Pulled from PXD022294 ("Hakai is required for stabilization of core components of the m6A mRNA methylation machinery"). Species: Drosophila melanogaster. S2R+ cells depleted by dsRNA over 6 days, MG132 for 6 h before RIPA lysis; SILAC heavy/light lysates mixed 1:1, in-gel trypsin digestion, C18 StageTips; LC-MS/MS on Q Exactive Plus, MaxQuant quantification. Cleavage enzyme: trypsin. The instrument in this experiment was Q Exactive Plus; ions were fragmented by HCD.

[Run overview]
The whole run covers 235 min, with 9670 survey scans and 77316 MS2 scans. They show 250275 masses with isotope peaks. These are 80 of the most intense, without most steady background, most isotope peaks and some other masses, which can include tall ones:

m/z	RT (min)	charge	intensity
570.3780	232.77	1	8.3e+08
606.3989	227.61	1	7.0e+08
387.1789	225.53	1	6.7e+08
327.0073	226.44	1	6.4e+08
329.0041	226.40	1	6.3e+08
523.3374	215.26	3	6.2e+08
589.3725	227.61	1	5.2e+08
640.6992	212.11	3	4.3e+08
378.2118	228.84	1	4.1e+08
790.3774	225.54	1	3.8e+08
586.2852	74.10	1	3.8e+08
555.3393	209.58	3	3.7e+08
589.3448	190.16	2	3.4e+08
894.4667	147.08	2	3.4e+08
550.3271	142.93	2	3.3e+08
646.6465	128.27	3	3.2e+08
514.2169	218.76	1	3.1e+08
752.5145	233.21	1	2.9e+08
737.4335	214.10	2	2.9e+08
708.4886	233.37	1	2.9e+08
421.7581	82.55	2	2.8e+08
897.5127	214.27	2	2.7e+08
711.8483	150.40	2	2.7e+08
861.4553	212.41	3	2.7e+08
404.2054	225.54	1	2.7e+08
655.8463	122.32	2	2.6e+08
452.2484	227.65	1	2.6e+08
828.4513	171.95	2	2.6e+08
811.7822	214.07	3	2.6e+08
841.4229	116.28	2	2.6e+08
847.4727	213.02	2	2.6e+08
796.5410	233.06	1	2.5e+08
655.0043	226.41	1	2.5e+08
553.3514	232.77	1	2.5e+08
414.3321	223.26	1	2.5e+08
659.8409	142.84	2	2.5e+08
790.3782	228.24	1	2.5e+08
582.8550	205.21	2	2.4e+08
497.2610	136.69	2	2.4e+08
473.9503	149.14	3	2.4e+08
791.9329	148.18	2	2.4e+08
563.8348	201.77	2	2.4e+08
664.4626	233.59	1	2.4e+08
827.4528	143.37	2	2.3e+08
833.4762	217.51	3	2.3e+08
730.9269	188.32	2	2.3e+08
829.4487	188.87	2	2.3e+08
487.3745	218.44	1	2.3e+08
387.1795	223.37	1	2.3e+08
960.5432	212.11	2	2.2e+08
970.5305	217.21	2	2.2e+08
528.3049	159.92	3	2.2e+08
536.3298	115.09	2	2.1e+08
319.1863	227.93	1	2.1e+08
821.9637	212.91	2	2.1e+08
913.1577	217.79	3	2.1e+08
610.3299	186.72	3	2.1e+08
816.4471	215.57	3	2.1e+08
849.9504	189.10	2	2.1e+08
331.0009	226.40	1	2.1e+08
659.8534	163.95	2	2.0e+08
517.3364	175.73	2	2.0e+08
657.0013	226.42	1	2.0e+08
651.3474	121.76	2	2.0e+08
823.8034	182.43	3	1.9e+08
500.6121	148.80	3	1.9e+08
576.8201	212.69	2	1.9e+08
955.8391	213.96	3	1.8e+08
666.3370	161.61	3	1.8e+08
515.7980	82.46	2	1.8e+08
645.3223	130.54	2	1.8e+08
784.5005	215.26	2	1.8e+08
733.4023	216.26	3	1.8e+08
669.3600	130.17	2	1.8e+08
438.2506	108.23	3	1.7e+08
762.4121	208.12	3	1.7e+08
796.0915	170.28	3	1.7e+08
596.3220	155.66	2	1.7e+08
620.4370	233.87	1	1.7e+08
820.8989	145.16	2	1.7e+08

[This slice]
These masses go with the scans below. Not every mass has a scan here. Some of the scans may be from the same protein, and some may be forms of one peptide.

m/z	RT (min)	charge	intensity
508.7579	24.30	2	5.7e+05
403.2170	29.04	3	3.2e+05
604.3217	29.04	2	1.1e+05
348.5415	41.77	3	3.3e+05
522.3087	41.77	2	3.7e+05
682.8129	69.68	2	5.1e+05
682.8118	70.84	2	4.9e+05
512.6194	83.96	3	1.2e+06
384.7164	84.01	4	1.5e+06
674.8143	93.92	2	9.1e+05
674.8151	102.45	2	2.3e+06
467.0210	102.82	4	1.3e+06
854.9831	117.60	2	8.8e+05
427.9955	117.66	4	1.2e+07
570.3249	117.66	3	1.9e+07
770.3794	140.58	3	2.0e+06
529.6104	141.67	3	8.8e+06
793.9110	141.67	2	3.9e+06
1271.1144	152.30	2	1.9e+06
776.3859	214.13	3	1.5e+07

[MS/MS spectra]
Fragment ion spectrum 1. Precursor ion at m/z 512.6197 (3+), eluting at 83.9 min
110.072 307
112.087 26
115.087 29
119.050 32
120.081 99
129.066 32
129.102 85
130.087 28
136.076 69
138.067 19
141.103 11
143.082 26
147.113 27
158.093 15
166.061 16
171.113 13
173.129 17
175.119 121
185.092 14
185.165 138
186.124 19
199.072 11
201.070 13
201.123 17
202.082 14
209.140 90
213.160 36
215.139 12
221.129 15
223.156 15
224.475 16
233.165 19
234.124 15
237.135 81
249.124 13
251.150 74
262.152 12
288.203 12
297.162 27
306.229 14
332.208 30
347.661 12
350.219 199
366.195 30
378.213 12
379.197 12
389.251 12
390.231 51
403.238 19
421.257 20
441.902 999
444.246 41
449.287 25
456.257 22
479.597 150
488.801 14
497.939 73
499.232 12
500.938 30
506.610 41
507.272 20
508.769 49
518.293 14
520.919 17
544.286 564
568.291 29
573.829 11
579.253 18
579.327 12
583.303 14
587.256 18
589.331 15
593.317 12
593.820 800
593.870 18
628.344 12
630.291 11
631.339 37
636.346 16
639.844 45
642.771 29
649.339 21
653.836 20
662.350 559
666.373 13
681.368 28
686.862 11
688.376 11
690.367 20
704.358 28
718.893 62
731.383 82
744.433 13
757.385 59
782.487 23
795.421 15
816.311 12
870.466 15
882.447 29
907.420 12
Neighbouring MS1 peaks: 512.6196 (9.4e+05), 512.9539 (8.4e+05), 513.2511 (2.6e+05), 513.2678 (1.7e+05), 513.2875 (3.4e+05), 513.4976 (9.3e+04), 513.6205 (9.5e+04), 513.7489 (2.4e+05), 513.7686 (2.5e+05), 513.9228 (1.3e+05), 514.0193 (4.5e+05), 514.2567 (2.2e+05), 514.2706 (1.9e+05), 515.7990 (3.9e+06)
Annotated peaks: y11^3 at 441.902; y10^2 at 593.820; y9^2 at 544.286; y11^2 at 662.350; immonium H at 110.072; b3 at 350.219; y12^3 at 479.597; a2 at 185.165; y1 at 175.119; immonium F at 120.081; int(HV-CO) at 209.140; y6 at 731.383; int(HV) at 237.135; int(LH) at 251.150; y12^2 at 718.893; y8^2 at 508.769; y7^2 at 444.246; b2 at 213.160; b3-H2O at 332.208; y6^2 at 366.195; b12^2 at 681.368; immonium R-NH3 at 112.087; b4 at 449.287; int(VAER) at 456.257; y11-NH3^2 at 653.836; int(LHVA) at 421.257; b7^2 at 403.238; y1-NH3 at 158.093; y7-NH3 at 870.466; int(LH-CO) at 223.156; int(VA) at 171.113; b10^2 at 573.829
Top candidate: VLHVAERPPFSQR, 99%
Source protein: Large proline-rich protein BAG6 (clone 2.45, B7Z0D3)

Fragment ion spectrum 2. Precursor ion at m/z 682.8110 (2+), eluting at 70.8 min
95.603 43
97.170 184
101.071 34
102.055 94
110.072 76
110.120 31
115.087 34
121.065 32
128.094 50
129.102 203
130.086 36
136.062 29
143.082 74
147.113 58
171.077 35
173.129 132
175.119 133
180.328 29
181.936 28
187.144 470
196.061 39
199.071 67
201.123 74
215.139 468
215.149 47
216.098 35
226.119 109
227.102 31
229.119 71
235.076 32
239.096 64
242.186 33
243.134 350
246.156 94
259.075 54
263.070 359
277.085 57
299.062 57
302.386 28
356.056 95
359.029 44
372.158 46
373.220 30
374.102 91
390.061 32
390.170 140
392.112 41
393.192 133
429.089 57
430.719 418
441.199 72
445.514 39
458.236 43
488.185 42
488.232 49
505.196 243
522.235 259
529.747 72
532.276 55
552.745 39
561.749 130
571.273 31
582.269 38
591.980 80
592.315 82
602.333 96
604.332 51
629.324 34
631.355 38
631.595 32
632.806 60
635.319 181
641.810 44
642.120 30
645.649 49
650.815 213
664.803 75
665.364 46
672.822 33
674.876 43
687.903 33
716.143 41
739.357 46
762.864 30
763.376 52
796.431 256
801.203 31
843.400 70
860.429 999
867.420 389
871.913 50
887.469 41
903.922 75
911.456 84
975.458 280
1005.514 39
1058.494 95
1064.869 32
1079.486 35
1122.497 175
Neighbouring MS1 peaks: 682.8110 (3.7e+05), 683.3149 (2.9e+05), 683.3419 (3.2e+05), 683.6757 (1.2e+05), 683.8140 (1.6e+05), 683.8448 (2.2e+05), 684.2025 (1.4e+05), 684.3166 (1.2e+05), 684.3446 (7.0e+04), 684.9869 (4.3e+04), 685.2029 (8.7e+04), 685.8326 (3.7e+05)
Annotated peaks: y7 at 860.429; a2 at 215.139; y7^2 at 430.719; int(M[Oxidation]D) at 263.070; b2 at 243.134; y8 at 975.458; y4 at 522.235; y7-CH4SO at 796.431; b4 at 505.196; p-CH4SO^2 at 650.815; y5 at 635.319; y9 at 1122.497; b3 at 390.170; y1 at 175.119; y3 at 393.192; y9^2 at 561.749; int(PQ) at 226.119; y9-CH4SO at 1058.494; y2 at 246.156; immonium E at 102.055; int(EM[Oxidation]D-H2O) at 374.102; y8-CH4SO at 911.456; y9-CH4SO^2 at 529.747; b4-CH4SO at 441.199; b7 at 843.400; int(EM[Oxidation]) at 277.085; int(EM[Oxidation]-H2O) at 259.075; y6 at 763.376; y8^2 at 488.232; b3-H2O at 372.158; y4-CH4SO at 458.236; int(M[Oxidation]DPQ) at 488.185; int(EM[Oxidation]D) at 392.112; y9-H2O^2 at 552.745; immonium Q at 101.071; int(M[Oxidation]D-CO) at 235.076
Top candidate: LEM[Oxidation]DPQLEM[Oxidation]AR, 99%
Source protein: a variant or close relative of Large proline-rich protein BAG6 (clone 2.45, B7Z0D3)

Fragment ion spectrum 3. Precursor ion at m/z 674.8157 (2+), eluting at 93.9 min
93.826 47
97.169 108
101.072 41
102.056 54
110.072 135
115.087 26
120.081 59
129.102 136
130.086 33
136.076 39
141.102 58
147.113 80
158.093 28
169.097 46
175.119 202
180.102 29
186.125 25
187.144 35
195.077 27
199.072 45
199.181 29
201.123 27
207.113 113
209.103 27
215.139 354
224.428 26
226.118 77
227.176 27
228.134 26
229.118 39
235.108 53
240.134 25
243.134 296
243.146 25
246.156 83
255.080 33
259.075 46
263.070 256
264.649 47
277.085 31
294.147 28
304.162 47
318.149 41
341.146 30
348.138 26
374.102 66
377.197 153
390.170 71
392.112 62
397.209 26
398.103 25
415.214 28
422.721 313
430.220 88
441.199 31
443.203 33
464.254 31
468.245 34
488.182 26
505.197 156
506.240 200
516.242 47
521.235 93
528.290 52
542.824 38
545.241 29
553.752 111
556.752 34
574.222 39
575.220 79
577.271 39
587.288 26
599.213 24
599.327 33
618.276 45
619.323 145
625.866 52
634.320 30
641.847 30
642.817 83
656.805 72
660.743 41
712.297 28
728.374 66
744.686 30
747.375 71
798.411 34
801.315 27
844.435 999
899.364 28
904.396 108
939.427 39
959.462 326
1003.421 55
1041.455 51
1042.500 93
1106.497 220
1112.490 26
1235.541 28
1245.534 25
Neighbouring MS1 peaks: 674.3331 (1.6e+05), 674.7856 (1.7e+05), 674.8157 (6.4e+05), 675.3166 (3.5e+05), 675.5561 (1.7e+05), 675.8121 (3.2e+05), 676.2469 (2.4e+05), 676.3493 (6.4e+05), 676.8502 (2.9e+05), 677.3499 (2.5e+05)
Compared with scan 2, the neutral mass is about 15.99 Da lighter. Recurring here: that scan's b2, b3, b4, y1 and y2. Shifted by that mass: that scan's y3 to 377.197, y4 to 506.240, y5 to 619.323, y6 to 747.375, y7 to 844.435.
Annotated peaks: y7 at 844.435; a2 at 215.139; y8 at 959.462; y7^2 at 422.721; b2 at 243.134; int(M[Oxidation]D) at 263.070; y9 at 1106.497; y1 at 175.119; y4 at 506.240; b4 at 505.197; y3 at 377.197; y5 at 619.323; y9^2 at 553.752; y9-CH4SO at 1042.500; y2 at 246.156; p-CH4SO^2 at 642.817; int(PQ) at 226.118; b3 at 390.170; y6 at 747.375; int(EM[Oxidation]D-H2O) at 374.102; int(EM[Oxidation]D) at 392.112; immonium E at 102.056; int(EM[Oxidation]-H2O) at 259.075; y10^2 at 618.276; immonium Q at 101.072; int(PQLE) at 468.245; b4-CH4SO at 441.199; int(EM[Oxidation]) at 277.085; int(DPQ) at 341.146; y9-NH3^2 at 545.241; y1-NH3 at 158.093; y10 at 1235.541; b6-H2O at 712.297; int(M[Oxidation]DPQ) at 488.182
Top candidate: LEM[Oxidation]DPQLEMAR, 99%
Source protein: a variant or close relative of Large proline-rich protein BAG6 (clone 2.45, B7Z0D3)

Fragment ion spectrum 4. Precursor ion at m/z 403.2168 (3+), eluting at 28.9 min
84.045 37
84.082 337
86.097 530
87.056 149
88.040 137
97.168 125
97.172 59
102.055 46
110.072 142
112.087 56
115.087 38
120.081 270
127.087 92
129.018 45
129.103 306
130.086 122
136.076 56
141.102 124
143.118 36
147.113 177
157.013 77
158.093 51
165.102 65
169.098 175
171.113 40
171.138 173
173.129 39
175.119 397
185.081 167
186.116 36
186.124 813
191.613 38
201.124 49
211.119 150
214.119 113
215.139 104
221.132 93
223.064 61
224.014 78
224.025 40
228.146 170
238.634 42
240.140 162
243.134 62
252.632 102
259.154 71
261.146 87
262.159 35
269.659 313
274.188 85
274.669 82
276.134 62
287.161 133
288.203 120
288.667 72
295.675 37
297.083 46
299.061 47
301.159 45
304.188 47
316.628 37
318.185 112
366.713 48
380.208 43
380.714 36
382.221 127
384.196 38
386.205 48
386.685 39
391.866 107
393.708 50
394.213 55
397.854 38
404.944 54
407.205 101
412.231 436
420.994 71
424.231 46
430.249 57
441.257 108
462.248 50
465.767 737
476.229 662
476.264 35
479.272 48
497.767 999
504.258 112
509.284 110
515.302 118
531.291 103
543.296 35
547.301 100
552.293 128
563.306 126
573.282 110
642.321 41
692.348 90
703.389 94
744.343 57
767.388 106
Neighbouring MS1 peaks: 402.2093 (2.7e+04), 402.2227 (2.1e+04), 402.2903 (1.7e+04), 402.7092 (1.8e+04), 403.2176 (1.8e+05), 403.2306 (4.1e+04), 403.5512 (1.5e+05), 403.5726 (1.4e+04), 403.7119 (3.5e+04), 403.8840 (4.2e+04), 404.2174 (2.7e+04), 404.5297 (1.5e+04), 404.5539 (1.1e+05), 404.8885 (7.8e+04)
Annotated peaks: y9^2 at 497.767; a2 at 186.124; y9-CH4SO^2 at 465.767; y4 at 476.229; y4-CH4SO at 412.231; y1 at 175.119; b5^2 at 269.659; a1 at 87.056; y10-CH4SO^2 at 515.302; b2 at 214.119; b6^2 at 318.185; y5-CH4SO at 509.284; y5 at 573.282; b4 at 441.257; y7 at 767.388; y10^2 at 547.301; y7-CH4SO at 703.389; b4^2 at 221.132; b5-NH3^2 at 261.146; y8-CH4SO^2 at 430.249; immonium R-NH3 at 112.087; y1-NH3 at 158.093; y8^2 at 462.248; b7^2 at 366.713; b4-NH3 at 424.231; y7^2 at 384.196
Top candidate: NVARPPPPGM[Oxidation]R, 99%
Source protein: Large proline-rich protein BAG6 (clone 2.45, B7Z0D3)

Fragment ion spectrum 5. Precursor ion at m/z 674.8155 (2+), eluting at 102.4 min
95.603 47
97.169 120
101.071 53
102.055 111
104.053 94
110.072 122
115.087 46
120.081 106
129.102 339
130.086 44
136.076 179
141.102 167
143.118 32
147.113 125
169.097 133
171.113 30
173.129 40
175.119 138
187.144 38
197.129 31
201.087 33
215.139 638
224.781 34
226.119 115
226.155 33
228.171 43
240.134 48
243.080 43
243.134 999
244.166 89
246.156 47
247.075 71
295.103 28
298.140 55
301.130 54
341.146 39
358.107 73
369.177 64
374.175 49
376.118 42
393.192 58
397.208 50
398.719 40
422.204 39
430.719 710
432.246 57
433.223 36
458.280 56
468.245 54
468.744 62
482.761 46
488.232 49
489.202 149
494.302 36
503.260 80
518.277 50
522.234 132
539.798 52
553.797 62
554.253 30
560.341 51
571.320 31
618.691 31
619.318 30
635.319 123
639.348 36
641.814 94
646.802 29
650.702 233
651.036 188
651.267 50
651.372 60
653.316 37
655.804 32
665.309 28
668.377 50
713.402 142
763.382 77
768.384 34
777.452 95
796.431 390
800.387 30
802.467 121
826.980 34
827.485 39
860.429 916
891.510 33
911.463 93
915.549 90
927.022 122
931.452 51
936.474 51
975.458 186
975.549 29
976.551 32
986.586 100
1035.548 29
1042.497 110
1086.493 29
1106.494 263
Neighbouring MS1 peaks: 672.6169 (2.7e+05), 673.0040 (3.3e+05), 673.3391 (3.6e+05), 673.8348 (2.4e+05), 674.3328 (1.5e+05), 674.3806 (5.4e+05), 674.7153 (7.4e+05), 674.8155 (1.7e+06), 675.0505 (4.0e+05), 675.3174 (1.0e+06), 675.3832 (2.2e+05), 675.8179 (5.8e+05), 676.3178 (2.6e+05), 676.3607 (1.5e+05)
Same precursor as scan 3, but 8 min later. A modification may sit on another residue here, which would move the fragments between the two sites. Shared peaks include scan 3's b2, y1, y2 and y9.
Annotated peaks: b2 at 243.134; y7 at 860.429; y7^2 at 430.719; a2 at 215.139; y7-CH4SO at 796.431; y9 at 1106.494; y8 at 975.458; b4 at 489.202; y1 at 175.119; y4 at 522.234; y5 at 635.319; int(PQ) at 226.119; immonium E at 102.055; y9-CH4SO at 1042.497; immonium M at 104.053; y8-CH4SO at 911.463; y6 at 763.382; int(EMD-H2O) at 358.107; int(MD) at 247.075; y3 at 393.192; immonium Q at 101.071; b3 at 374.175; y8^2 at 488.232; y2 at 246.156; int(EMD) at 376.118; y7-CH4SO^2 at 398.719; int(DPQ) at 341.146; y7-NH3^2 at 422.204; y5-CH4SO at 571.320
Top candidate: LEMDPQLEM[Oxidation]AR, 99%
Source protein: a variant or close relative of Large proline-rich protein BAG6 (clone 2.45, B7Z0D3)
Probable co-eluting peptide: APAEVKPGADVALEIKTSPK (3+), giving y1 at 147.113; b2 at 169.097; b3 at 240.134; y2 at 244.166; b4 at 369.177; y4 at 432.246; b5 at 468.245; y5 at 560.341; y7 at 802.467; y8 at 915.549; b10 at 936.474; y9 at 986.586; b11 at 1035.548

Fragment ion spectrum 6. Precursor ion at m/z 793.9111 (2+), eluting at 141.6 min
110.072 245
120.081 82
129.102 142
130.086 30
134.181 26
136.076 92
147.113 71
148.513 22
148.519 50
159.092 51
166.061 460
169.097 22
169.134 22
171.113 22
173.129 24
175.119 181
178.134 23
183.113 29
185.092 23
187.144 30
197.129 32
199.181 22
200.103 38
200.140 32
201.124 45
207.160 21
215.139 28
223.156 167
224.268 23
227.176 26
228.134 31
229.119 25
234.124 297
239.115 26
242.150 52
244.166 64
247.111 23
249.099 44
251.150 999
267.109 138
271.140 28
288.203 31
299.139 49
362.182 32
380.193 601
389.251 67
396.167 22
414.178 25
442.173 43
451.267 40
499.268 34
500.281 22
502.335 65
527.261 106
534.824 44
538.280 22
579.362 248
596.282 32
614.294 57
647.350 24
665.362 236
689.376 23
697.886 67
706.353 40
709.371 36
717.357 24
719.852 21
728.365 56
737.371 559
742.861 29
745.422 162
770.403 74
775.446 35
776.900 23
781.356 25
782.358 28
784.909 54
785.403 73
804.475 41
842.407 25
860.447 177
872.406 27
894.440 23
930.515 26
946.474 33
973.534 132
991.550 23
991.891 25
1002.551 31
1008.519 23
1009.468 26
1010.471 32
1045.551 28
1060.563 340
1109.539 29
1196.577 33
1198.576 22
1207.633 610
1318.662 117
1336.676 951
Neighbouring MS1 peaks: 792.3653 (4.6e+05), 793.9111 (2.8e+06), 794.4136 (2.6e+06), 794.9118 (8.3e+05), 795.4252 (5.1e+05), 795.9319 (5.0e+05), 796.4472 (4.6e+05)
Annotated peaks: b2 at 251.150; y11 at 1336.676; y10 at 1207.633; b3 at 380.193; y12^2 at 737.371; y9 at 1060.563; immonium H at 110.072; y1 at 175.119; y7 at 860.447; a2 at 223.156; y6 at 745.422; int(HE) at 267.109; y8 at 973.534; y11-H2O at 1318.662; b4 at 527.261; immonium F at 120.081; p-NH3^2 at 785.403; y3 at 389.251; y4 at 502.335; b5 at 614.294; y12-H2O^2 at 728.365; p-H2O^2 at 784.909; int(SI) at 201.124; int(HE-H2O) at 249.099; b6-H2O at 709.371; a4 at 499.268; int(LT-H2O) at 197.129; b5-H2O at 596.282; b3-H2O at 362.182; y2 at 288.203; int(LT-CO) at 187.144; int(SI-H2O) at 183.113; int(LT) at 215.139; int(HE-CO) at 239.115; int(HEF) at 414.178; int(ID) at 229.119; b7 at 842.407; int(SI-CO) at 173.129; int(HEF-H2O) at 396.167; b10 at 1198.576
Top candidate: IHEFSIDNELTIR, 99%
Source protein: Large proline-rich protein BAG6 (clone 2.45, B7Z0D3)

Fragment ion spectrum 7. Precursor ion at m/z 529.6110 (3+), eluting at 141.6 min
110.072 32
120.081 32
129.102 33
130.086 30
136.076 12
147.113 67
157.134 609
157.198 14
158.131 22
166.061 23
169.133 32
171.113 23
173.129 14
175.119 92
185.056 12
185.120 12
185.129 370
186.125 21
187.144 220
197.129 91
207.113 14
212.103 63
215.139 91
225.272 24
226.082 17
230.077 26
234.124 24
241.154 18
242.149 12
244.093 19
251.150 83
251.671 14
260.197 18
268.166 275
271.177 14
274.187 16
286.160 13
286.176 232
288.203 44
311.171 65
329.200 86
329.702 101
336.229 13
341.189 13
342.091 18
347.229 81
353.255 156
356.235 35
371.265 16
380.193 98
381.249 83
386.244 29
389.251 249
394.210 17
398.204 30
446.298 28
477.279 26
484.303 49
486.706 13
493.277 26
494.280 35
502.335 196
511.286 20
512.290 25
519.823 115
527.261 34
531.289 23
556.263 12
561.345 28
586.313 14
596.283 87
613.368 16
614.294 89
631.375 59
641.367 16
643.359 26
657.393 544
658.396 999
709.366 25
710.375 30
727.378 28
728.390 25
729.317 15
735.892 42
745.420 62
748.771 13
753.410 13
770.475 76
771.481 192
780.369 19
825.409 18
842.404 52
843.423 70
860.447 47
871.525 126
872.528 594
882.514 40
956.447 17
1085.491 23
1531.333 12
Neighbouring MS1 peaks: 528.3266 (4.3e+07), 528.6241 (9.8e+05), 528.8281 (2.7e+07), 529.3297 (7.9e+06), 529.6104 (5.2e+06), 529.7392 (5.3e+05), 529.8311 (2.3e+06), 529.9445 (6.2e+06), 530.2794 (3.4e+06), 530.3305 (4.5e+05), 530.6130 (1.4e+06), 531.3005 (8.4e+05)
Same neutral mass as scan 6, in a different charge state and at about the same time. Shared peaks include scan 6's b5, b7, y1, y2, y3, y4, y6 and y7.
Annotated peaks: y3 at 389.251; y4 at 502.335; b3 at 380.193; y1 at 175.119; b5 at 614.294; b5-H2O at 596.283; b2 at 251.150; y7-NH3 at 843.423; y6 at 745.420; y5 at 631.375; b7 at 842.404; y7 at 860.447; y2 at 288.203; b4 at 527.261; immonium H at 110.072; immonium F at 120.081; b6 at 727.378; b6-H2O at 709.366; y6-NH3 at 728.390; b9 at 1085.491; y3-H2O^2 at 186.125; b8 at 956.447; y5-H2O at 613.368; y4^2 at 251.671; y2-NH3 at 271.177
Top candidate: IHEFSIDNELTIR, 99%
Source protein: Large proline-rich protein BAG6 (clone 2.45, B7Z0D3)

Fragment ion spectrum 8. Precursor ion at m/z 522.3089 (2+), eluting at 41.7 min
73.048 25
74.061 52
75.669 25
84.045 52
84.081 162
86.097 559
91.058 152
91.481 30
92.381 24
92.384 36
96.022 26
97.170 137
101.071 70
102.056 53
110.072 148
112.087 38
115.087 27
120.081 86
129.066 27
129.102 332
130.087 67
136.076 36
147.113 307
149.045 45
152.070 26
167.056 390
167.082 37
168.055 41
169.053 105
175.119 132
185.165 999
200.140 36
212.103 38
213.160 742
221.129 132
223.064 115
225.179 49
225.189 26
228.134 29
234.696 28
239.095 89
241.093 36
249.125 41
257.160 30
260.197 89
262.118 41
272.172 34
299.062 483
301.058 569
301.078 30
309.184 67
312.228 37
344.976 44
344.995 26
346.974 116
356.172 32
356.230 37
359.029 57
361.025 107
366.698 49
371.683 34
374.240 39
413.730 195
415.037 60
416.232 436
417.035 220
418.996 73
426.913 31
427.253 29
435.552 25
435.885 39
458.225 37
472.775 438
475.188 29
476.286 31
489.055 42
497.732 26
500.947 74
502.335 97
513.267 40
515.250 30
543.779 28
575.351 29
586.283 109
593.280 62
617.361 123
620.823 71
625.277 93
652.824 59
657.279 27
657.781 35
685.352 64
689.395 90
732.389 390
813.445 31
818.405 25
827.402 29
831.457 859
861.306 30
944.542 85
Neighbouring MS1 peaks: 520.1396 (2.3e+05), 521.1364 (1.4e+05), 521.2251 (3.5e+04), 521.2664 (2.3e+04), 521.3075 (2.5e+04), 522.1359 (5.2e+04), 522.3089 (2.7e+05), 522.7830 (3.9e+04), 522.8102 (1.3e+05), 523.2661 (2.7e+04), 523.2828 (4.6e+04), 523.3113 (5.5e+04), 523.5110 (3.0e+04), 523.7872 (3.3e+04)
Annotated peaks: a2 at 185.165; y7 at 831.457; b2 at 213.160; immonium L/I at 86.097; y8^2 at 472.775; y7^2 at 416.232; y6 at 732.389; y1-H2O at 129.102; y1 at 147.113; immonium K-NH3 at 84.081; y5 at 617.361; y4 at 502.335; y8 at 944.542; immonium Q at 101.071; y1-NH3 at 130.087; y5^2 at 309.184; immonium Q-NH3 at 84.045; y6^2 at 366.698; y3 at 374.240; b3 at 312.228; int(VDDK) at 458.225; y3-H2O at 356.230; int(QV-CO) at 200.140; y7-H2O at 813.445; int(KQ) at 257.160; int(QV) at 228.134; b4 at 427.253
Top candidate: VLVDDKQVK, 99%
Source protein: Large proline-rich protein BAG6 (clone 2.45, B7Z0D3)

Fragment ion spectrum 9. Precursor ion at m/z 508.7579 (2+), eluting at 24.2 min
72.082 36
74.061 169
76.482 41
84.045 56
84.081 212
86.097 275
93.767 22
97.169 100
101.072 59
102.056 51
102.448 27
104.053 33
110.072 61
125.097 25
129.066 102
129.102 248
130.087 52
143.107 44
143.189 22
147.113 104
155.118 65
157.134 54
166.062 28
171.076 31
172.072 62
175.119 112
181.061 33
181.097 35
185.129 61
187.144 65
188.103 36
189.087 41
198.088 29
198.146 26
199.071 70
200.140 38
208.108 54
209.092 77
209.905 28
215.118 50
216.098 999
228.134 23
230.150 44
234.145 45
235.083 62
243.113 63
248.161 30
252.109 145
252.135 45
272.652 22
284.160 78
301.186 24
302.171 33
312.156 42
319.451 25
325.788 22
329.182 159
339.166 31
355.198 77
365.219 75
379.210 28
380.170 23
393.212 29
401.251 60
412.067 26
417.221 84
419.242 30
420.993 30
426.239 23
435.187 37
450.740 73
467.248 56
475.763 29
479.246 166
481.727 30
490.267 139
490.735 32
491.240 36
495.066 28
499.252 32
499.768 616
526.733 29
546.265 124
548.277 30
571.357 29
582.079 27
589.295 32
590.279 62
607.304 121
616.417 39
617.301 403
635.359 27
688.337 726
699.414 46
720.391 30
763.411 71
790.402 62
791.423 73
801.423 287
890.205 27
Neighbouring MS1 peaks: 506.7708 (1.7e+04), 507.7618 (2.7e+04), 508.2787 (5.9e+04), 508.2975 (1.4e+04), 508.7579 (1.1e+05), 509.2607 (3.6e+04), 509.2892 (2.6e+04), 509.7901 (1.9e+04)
Annotated peaks: b2 at 216.098; y6 at 688.337; y5 at 617.301; y7 at 801.423; immonium L/I at 86.097; a1 at 74.061; b3 at 329.182; y4 at 546.265; y1 at 175.119; y3 at 417.221; b2-NH3 at 199.071; int(IA) at 185.129; immonium Q at 101.072; immonium E-H2O at 84.045; int(IA-CO) at 157.134; immonium E at 102.056; b3-NH3 at 312.156; int(NI-CO) at 200.140; a2 at 188.103; b2-H2O at 198.088; a3 at 301.186; int(NI) at 228.134
Top candidate: TNIAAENQR, 99%
Source protein: Large proline-rich protein BAG6 (clone 2.45, B7Z0D3)

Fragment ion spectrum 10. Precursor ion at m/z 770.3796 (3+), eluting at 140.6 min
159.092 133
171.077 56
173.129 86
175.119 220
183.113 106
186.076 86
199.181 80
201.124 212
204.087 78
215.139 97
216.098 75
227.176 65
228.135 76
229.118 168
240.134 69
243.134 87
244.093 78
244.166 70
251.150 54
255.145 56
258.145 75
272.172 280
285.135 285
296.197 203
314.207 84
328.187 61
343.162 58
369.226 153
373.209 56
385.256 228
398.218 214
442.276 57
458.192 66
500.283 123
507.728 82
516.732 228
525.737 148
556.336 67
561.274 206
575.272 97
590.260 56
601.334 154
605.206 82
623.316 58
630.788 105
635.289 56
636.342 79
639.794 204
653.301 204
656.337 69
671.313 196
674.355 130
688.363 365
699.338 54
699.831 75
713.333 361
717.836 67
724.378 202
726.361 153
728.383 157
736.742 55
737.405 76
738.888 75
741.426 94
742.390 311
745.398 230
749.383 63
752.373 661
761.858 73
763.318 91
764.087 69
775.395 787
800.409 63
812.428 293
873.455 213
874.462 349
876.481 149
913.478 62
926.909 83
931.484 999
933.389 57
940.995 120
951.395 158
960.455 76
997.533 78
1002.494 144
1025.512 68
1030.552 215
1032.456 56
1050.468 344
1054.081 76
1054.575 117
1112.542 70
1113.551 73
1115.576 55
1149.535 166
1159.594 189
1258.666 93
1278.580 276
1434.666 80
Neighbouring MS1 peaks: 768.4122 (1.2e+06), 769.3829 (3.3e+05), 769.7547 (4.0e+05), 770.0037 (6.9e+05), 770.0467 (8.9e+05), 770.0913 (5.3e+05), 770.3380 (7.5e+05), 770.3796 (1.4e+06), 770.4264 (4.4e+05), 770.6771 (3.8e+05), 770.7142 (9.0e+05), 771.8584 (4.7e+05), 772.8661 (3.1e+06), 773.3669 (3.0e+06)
Annotated peaks: y9 at 931.484; y7 at 775.395; y6 at 688.363; y8 at 874.462; b9 at 1050.468; y2 at 272.172; b11 at 1278.580; b9-H2O^2 at 516.732; y3 at 385.256; y1 at 175.119; y10 at 1030.552; int(TV) at 201.124; b11^2 at 639.794; y11 at 1159.594; int(VE) at 229.118; b10 at 1149.535; b8 at 951.395; y5 at 601.334; b9^2 at 525.737; immonium W at 159.092; y4 at 500.283; int(TV-H2O) at 183.113; b11-H2O^2 at 630.788; b10^2 at 575.272; y12 at 1258.666; b6 at 763.318; int(TV-CO) at 173.129; b13 at 1434.666; b13^2 at 717.836; y9-H2O at 913.478; int(VVE) at 328.187; b8-H2O at 933.389; y2-NH3 at 255.145; b9-H2O at 1032.456
Top candidate: GRWSM[Oxidation]ESTVVEVGVSSTDLPR with an M+1 precursor, 80%; or GRW[Oxidation]SMESTVVEVGVSSTDLPR with an M+1 precursor, 15%
Same sequence; the site is what is uncertain.
Source protein: Large proline-rich protein BAG6 (clone 2.45, B7Z0D3)

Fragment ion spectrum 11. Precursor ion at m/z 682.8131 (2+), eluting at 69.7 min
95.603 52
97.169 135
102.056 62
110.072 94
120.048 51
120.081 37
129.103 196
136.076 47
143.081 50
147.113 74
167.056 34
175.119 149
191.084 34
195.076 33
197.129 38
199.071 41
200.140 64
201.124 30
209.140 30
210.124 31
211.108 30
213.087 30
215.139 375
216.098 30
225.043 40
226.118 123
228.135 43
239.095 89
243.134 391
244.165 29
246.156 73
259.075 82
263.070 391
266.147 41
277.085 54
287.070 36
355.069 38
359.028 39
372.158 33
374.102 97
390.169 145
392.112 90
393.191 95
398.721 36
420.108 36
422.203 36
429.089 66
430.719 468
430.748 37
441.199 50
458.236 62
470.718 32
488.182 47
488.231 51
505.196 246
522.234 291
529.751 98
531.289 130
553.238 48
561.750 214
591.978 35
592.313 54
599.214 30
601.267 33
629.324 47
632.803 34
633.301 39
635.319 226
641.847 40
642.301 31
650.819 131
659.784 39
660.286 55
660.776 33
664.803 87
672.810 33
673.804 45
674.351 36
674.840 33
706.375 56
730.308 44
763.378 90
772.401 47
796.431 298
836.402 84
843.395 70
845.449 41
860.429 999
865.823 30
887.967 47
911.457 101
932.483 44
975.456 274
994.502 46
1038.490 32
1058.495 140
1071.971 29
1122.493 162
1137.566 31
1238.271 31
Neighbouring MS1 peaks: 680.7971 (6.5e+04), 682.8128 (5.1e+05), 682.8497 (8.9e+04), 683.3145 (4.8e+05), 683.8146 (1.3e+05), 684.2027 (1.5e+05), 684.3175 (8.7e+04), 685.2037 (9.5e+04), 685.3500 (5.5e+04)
Same precursor as scan 2. The peaks in common include scan 2's y5, y6, y7, y7^2, y8, y8^2, y9 and y9^2.
Annotated peaks: y7 at 860.429; y7^2 at 430.719; int(M[Oxidation]D) at 263.070; b2 at 243.134; a2 at 215.139; y7-CH4SO at 796.431; y4 at 522.234; y8 at 975.456; b4 at 505.196; y5 at 635.319; y9^2 at 561.750; y9 at 1122.493; y1 at 175.119; b3 at 390.169; y9-CH4SO at 1058.495; p-CH4SO^2 at 650.819; int(PQ) at 226.118; y8-CH4SO at 911.457; y9-CH4SO^2 at 529.751; int(EM[Oxidation]D-H2O) at 374.102; y3 at 393.191; y6 at 763.378; int(EM[Oxidation]D) at 392.112; int(EM[Oxidation]-H2O) at 259.075; y2 at 246.156; b7 at 843.395; y4-CH4SO at 458.236; immonium E at 102.056; int(EM[Oxidation]) at 277.085; y8^2 at 488.231; b4-CH4SO at 441.199; y9-NH3^2 at 553.238; int(M[Oxidation]DPQ) at 488.182; p-H2O^2 at 673.804; b6 at 730.308; y7-NH3^2 at 422.203; y7-CH4SO^2 at 398.721; b3-H2O at 372.158; int(DP) at 213.087
Top candidate: LEM[Oxidation]DPQLEM[Oxidation]AR, 99%
Source protein: a variant or close relative of Large proline-rich protein BAG6 (clone 2.45, B7Z0D3)

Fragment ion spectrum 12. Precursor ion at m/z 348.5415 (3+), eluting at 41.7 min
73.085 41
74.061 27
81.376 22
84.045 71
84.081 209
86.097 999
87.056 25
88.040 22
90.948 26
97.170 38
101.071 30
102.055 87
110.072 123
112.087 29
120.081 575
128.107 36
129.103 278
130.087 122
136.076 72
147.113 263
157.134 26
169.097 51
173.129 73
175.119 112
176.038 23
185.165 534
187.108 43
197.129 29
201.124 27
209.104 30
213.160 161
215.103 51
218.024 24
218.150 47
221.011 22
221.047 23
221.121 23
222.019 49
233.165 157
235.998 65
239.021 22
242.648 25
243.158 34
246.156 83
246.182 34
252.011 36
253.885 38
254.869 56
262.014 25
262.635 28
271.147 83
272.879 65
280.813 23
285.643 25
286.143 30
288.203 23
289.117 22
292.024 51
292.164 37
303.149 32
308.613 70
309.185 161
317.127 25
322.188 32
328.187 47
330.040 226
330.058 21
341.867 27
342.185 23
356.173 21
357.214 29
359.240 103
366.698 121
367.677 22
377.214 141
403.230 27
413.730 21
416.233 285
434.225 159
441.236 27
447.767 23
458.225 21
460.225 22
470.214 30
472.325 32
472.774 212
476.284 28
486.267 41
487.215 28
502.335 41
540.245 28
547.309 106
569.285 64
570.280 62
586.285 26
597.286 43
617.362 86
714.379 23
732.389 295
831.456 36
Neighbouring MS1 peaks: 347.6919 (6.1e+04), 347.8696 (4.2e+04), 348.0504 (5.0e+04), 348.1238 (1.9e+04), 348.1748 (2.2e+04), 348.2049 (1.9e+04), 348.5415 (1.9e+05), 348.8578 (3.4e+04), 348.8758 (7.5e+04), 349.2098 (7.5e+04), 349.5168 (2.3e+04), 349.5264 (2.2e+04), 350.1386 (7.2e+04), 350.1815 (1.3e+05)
Same neutral mass as scan 8, at another charge and at about the same time. The peaks in common include that scan's y4, y5, y5^2, y6, y6^2, y7, y7^2 and y8^2.
Annotated peaks: immonium L/I at 86.097; a2 at 185.165; y6 at 732.389; y7^2 at 416.233; y1-H2O at 129.103; y1 at 147.113; y8^2 at 472.774; immonium K-NH3 at 84.081; b2 at 213.160; y5^2 at 309.185; y1-NH3 at 130.087; y6^2 at 366.698; y5 at 617.362; immonium Q-NH3 at 84.045; int(VD) at 215.103; int(LVD) at 328.187; int(VD-CO) at 187.108; y4 at 502.335; y7 at 831.456; y2 at 246.182; y4-NH3^2 at 243.158; immonium Q at 101.071; y3-NH3 at 357.214; int(DDKQ) at 487.215; y1^2 at 74.061; y6-H2O at 714.379; immonium D at 88.040; int(VDDK) at 458.225
Top candidate: VLVDDKQVK, 99%
Source protein: Large proline-rich protein BAG6 (clone 2.45, B7Z0D3)

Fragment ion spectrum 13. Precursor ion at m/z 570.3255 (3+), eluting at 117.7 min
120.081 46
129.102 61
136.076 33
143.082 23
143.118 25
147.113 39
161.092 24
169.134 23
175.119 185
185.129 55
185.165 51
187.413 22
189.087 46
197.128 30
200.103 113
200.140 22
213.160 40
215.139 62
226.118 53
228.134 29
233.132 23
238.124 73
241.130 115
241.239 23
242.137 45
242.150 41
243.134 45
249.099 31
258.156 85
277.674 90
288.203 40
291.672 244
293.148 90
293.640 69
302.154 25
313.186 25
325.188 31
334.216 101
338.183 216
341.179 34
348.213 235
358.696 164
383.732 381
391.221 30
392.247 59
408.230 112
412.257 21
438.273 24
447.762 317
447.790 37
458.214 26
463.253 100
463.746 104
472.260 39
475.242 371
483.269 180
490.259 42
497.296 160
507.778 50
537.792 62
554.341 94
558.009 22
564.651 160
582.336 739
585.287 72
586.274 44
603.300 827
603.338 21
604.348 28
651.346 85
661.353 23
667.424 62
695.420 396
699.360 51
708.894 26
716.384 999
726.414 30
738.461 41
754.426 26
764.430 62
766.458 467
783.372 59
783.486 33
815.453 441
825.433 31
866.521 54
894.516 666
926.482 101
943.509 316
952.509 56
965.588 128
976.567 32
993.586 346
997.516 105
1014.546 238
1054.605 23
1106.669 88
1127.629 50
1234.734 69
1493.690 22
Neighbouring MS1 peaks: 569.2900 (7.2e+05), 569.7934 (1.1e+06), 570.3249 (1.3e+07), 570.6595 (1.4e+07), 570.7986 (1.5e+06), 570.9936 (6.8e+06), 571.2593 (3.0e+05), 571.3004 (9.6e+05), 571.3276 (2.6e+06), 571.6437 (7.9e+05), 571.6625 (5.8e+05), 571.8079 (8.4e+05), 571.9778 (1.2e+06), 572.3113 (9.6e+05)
Annotated peaks: y5 at 716.384; y4 at 603.300; b5 at 582.336; b8 at 894.516; b7 at 766.458; y6 at 815.453; b6 at 695.420; b7^2 at 383.732; y3 at 475.242; b9 at 993.586; b8^2 at 447.762; y7 at 943.509; b5^2 at 291.672; y8 at 1014.546; b6^2 at 348.213; y2 at 338.183; y1 at 175.119; b4 at 483.269; y5^2 at 358.696; b9^2 at 497.296; p-NH3^3 at 564.651; a9 at 965.588; b2-NH3 at 241.130; int(AQ) at 200.103; y6^2 at 408.230; y8-NH3 at 997.516; y7-NH3^2 at 463.746; y7-NH3 at 926.482; a5 at 554.341; b10 at 1106.669; b2 at 258.156; y3^2 at 238.124; y4-H2O at 585.287; b11 at 1234.734; y4-NH3^2 at 293.640; a6 at 667.424; int(LA) at 185.129; a8 at 866.521; int(PQ) at 226.118; int(VL-CO) at 185.165; y5-NH3 at 699.360; y9 at 1127.629; y8^2 at 507.778; b4^2 at 242.137; y4-NH3 at 586.274; int(IQ) at 242.150; a7 at 738.461; int(VL) at 213.160; y7^2 at 472.260; immonium Y at 136.076; b9-NH3 at 976.567; int(PQV) at 325.188; y12^2 at 726.414; int(QV) at 228.134; y3-NH3 at 458.214; int(LAQ) at 313.186; y4^2 at 302.154; int(PQVL) at 438.273; b4-H2O^2 at 233.132; int(QV-CO) at 200.140; int(QVLA) at 412.257
Top candidate: TRPQVLAQVIQHYR, 99%
Source protein: Large proline-rich protein BAG6 (clone 2.45, B7Z0D3)

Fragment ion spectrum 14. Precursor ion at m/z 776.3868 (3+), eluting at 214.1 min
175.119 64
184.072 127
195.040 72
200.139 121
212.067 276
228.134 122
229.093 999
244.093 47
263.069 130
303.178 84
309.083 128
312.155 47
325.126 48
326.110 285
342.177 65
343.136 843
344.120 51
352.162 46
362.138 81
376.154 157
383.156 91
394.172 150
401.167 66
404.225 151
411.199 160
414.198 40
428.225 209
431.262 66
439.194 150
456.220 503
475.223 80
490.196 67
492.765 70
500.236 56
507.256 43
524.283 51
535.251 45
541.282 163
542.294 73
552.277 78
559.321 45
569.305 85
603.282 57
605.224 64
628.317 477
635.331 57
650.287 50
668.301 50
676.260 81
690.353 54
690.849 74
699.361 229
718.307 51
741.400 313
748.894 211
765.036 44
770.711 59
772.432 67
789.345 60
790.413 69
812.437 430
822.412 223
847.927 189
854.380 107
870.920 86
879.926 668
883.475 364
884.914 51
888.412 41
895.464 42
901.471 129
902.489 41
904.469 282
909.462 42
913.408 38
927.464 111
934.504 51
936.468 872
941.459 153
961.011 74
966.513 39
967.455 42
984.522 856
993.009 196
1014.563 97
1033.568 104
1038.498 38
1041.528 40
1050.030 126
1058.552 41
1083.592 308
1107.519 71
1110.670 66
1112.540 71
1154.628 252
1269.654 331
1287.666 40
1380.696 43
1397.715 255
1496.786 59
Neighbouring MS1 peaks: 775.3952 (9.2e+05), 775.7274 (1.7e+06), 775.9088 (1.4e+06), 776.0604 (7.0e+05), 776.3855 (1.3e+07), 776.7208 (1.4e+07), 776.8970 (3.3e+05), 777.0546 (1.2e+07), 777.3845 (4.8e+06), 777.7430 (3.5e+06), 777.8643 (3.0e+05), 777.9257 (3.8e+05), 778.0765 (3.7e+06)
Annotated peaks: b2 at 229.093; y18^2 at 936.468; y10 at 984.522; b3 at 343.136; y17^2 at 879.926; b4 at 456.220; y6 at 628.317; y8 at 812.437; y9 at 883.475; y13 at 1269.654; y7 at 741.400; y11 at 1083.592; b3-NH3 at 326.110; y18-CH4SO^2 at 904.469; b2-NH3 at 212.067; y14 at 1397.715; y12 at 1154.628; y14^2 at 699.361; y16^2 at 822.412; y15^2 at 748.894; a4 at 428.225; y19^2 at 993.009; y17-CH4SO^2 at 847.927; y5 at 541.282; int(IDM[Oxidation]) at 376.154; y4 at 404.225; b4-NH3 at 439.194; int(DM[Oxidation]) at 263.069; y20^2 at 1050.030; int(NI) at 228.134; int(NI-CO) at 200.139; y18-H2O^2 at 927.464; y17-H2O^2 at 870.920; b5 at 569.305; y3 at 303.178; int(DM[Oxidation]V) at 362.138; int(IDM[Oxidation]V) at 475.223; b5-NH3 at 552.277; y14-NH3^2 at 690.849; y19-CH4SO^2 at 961.011; y11^2 at 542.294; y10^2 at 492.765; y16-CH4SO^2 at 790.413; int(DM[Oxidation]VQ) at 490.196; int(NNI) at 342.177; y1 at 175.119; p-NH3^3 at 770.711; y15 at 1496.786; y13^2 at 635.331; y14-H2O^2 at 690.353; b3-H2O at 325.126; int(QD) at 244.093; y14-NH3 at 1380.696; int(VQDA) at 414.198; y20-NH3^2 at 1041.528; y10-H2O at 966.513; b8-NH3 at 913.408
Top candidate: NNNIIDM[Oxidation]VQDAVTAALSHTGAR, 99%
Source protein: Large proline-rich protein BAG6 (clone 2.45, B7Z0D3)

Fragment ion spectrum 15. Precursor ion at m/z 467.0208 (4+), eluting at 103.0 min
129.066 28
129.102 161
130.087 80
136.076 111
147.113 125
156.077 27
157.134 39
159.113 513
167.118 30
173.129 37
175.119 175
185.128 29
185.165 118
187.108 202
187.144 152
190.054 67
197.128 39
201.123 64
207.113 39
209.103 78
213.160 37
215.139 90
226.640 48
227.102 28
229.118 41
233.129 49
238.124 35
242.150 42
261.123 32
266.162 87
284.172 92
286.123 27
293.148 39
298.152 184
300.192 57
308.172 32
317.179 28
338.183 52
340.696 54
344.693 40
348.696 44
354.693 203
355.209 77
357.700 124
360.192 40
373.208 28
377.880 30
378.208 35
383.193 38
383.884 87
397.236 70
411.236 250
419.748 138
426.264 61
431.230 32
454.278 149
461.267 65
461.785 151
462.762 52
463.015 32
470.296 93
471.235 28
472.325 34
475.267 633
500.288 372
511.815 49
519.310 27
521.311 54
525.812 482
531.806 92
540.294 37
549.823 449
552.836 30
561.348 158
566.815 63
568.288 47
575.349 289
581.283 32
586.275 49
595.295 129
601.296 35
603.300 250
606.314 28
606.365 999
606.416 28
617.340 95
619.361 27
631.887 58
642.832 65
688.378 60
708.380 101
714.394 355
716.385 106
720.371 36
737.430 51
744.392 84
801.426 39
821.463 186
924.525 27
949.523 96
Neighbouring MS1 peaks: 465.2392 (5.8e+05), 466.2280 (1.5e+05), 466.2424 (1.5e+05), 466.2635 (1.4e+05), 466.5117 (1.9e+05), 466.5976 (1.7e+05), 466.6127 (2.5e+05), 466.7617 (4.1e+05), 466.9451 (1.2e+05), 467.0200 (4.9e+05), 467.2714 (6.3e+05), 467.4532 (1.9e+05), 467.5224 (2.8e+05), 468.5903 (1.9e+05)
Compared with scan 13, the neutral mass is about 156.10 Da heavier. Recurring here: scan 13's y1, y2, y3^2, y4 and y5. Moved by the same mass, divided by the ion's charge: that scan's b6^2 to 426.264 (b7^2 here), b7^2 to 461.785 (b8^2 here), b8^2 to 525.812 (b9^2 here), b9^2 to 575.349 (b10^2 here).
Annotated peaks: b9^2 at 525.812; b10^2 at 575.349; y4 at 603.300; y1 at 175.119; b8^2 at 461.785; immonium Y at 136.076; y5 at 716.385; b7^2 at 426.264; b11^2 at 631.887; y2 at 338.183; p-NH3^4 at 462.762; y4-NH3 at 586.275; y3^2 at 238.124; p-NH3^4 13C at 463.015
Top candidate: RTRPQVLAQVIQHYR, 99%
Source protein: Large proline-rich protein BAG6 (clone 2.45, B7Z0D3)

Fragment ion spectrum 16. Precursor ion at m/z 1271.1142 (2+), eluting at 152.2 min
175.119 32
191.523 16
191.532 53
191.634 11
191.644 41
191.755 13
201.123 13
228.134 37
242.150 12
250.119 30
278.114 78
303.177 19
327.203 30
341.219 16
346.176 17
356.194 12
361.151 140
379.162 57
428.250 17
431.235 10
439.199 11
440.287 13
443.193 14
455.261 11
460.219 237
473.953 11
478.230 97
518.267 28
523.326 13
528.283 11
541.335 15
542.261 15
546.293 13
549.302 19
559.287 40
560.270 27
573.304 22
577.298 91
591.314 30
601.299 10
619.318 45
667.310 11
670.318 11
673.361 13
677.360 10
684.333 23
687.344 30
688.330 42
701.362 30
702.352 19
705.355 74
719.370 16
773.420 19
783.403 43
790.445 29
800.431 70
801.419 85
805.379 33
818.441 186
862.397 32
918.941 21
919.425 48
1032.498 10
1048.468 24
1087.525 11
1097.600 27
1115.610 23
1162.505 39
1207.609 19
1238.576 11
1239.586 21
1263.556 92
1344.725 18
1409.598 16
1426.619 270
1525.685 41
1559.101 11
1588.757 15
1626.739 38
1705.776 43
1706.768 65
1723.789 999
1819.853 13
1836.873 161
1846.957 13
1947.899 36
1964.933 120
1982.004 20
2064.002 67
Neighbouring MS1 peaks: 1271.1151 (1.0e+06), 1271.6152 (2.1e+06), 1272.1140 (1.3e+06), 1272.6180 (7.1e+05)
Annotated peaks: y15 at 1723.789; y12 at 1426.619; b4-H2O at 460.219; b7 at 818.441; y16 at 1836.873; b3-H2O at 361.151; y17 at 1964.933; b4 at 478.230; y11 at 1263.556; b5 at 577.298; b7-NH3 at 801.419; b2 at 278.114; b6 at 705.355; b7-H2O at 800.431; y18 at 2064.002; y15-NH3 at 1706.768; b3 at 379.162; y8 at 919.425; y5 at 619.318; y15-H2O at 1705.776; b6-NH3 at 688.330; y13 at 1525.685; b5-H2O at 559.287; y10 at 1162.505; y14 at 1626.739; int(VQ) at 228.134; y17-NH3 at 1947.899; y7 at 805.379; y15^2 at 862.397; y1 at 175.119; b6-H2O at 687.344; a2 at 250.119; int(VVQ) at 327.203; a7 at 790.445; y4 at 518.267; b10-H2O at 1097.600; b5-NH3 at 560.270; y9 at 1048.468; b10 at 1115.610; y16^2 at 918.941; y2 at 303.177; a5 at 549.302; int(TVVQ) at 428.250; y12-NH3 at 1409.598; int(VQL) at 341.219; int(TV) at 201.123; int(VVQL) at 440.287; y16-NH3 at 1819.853; int(QL) at 242.150; y3 at 431.235; a6 at 677.360; y18^2 at 1032.498
Top candidate: NYTVVQLPTVYTNENGETSQQR, 99%
Source protein: Large proline-rich protein BAG6 (clone 2.45, B7Z0D3)

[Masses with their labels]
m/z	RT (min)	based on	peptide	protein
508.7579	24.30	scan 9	TNIAAENQR	clone 2.45
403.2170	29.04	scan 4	NVARPPPPGM[Oxidation]R	clone 2.45
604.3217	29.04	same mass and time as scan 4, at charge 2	NVARPPPPGM[Oxidation]R	clone 2.45
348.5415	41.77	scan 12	VLVDDKQVK	clone 2.45
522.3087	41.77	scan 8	VLVDDKQVK	clone 2.45
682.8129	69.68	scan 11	LEM[Oxidation]DPQLEM[Oxidation]AR	a variant or close relative of clone 2.45
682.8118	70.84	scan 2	LEM[Oxidation]DPQLEM[Oxidation]AR	a variant or close relative of clone 2.45
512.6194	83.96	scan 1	VLHVAERPPFSQR	clone 2.45
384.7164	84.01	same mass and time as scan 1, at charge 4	VLHVAERPPFSQR	clone 2.45
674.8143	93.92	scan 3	LEM[Oxidation]DPQLEMAR	a variant or close relative of clone 2.45
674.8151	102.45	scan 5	LEMDPQLEM[Oxidation]AR	a variant or close relative of clone 2.45
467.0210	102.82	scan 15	RTRPQVLAQVIQHYR	clone 2.45
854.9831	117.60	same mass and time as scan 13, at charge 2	TRPQVLAQVIQHYR	clone 2.45
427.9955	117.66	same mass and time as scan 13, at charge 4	TRPQVLAQVIQHYR	clone 2.45
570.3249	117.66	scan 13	TRPQVLAQVIQHYR	clone 2.45
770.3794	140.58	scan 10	GRWSM[Oxidation]ESTVVEVGVSSTDLPR with an M+1 precursor (site uncertain)	clone 2.45
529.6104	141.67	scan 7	IHEFSIDNELTIR	clone 2.45
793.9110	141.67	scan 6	IHEFSIDNELTIR	clone 2.45
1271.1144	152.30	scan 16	NYTVVQLPTVYTNENGETSQQR	clone 2.45
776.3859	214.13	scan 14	NNNIIDM[Oxidation]VQDAVTAALSHTGAR	clone 2.45

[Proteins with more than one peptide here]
- Scans 1, 2, 3, 4, 5, 6, 7, 8, 9, 10, 11, 12, 13, 14, 15 and 16: 11 peptides of Large proline-rich protein BAG6 (clone 2.45, B7Z0D3) or of its close relatives.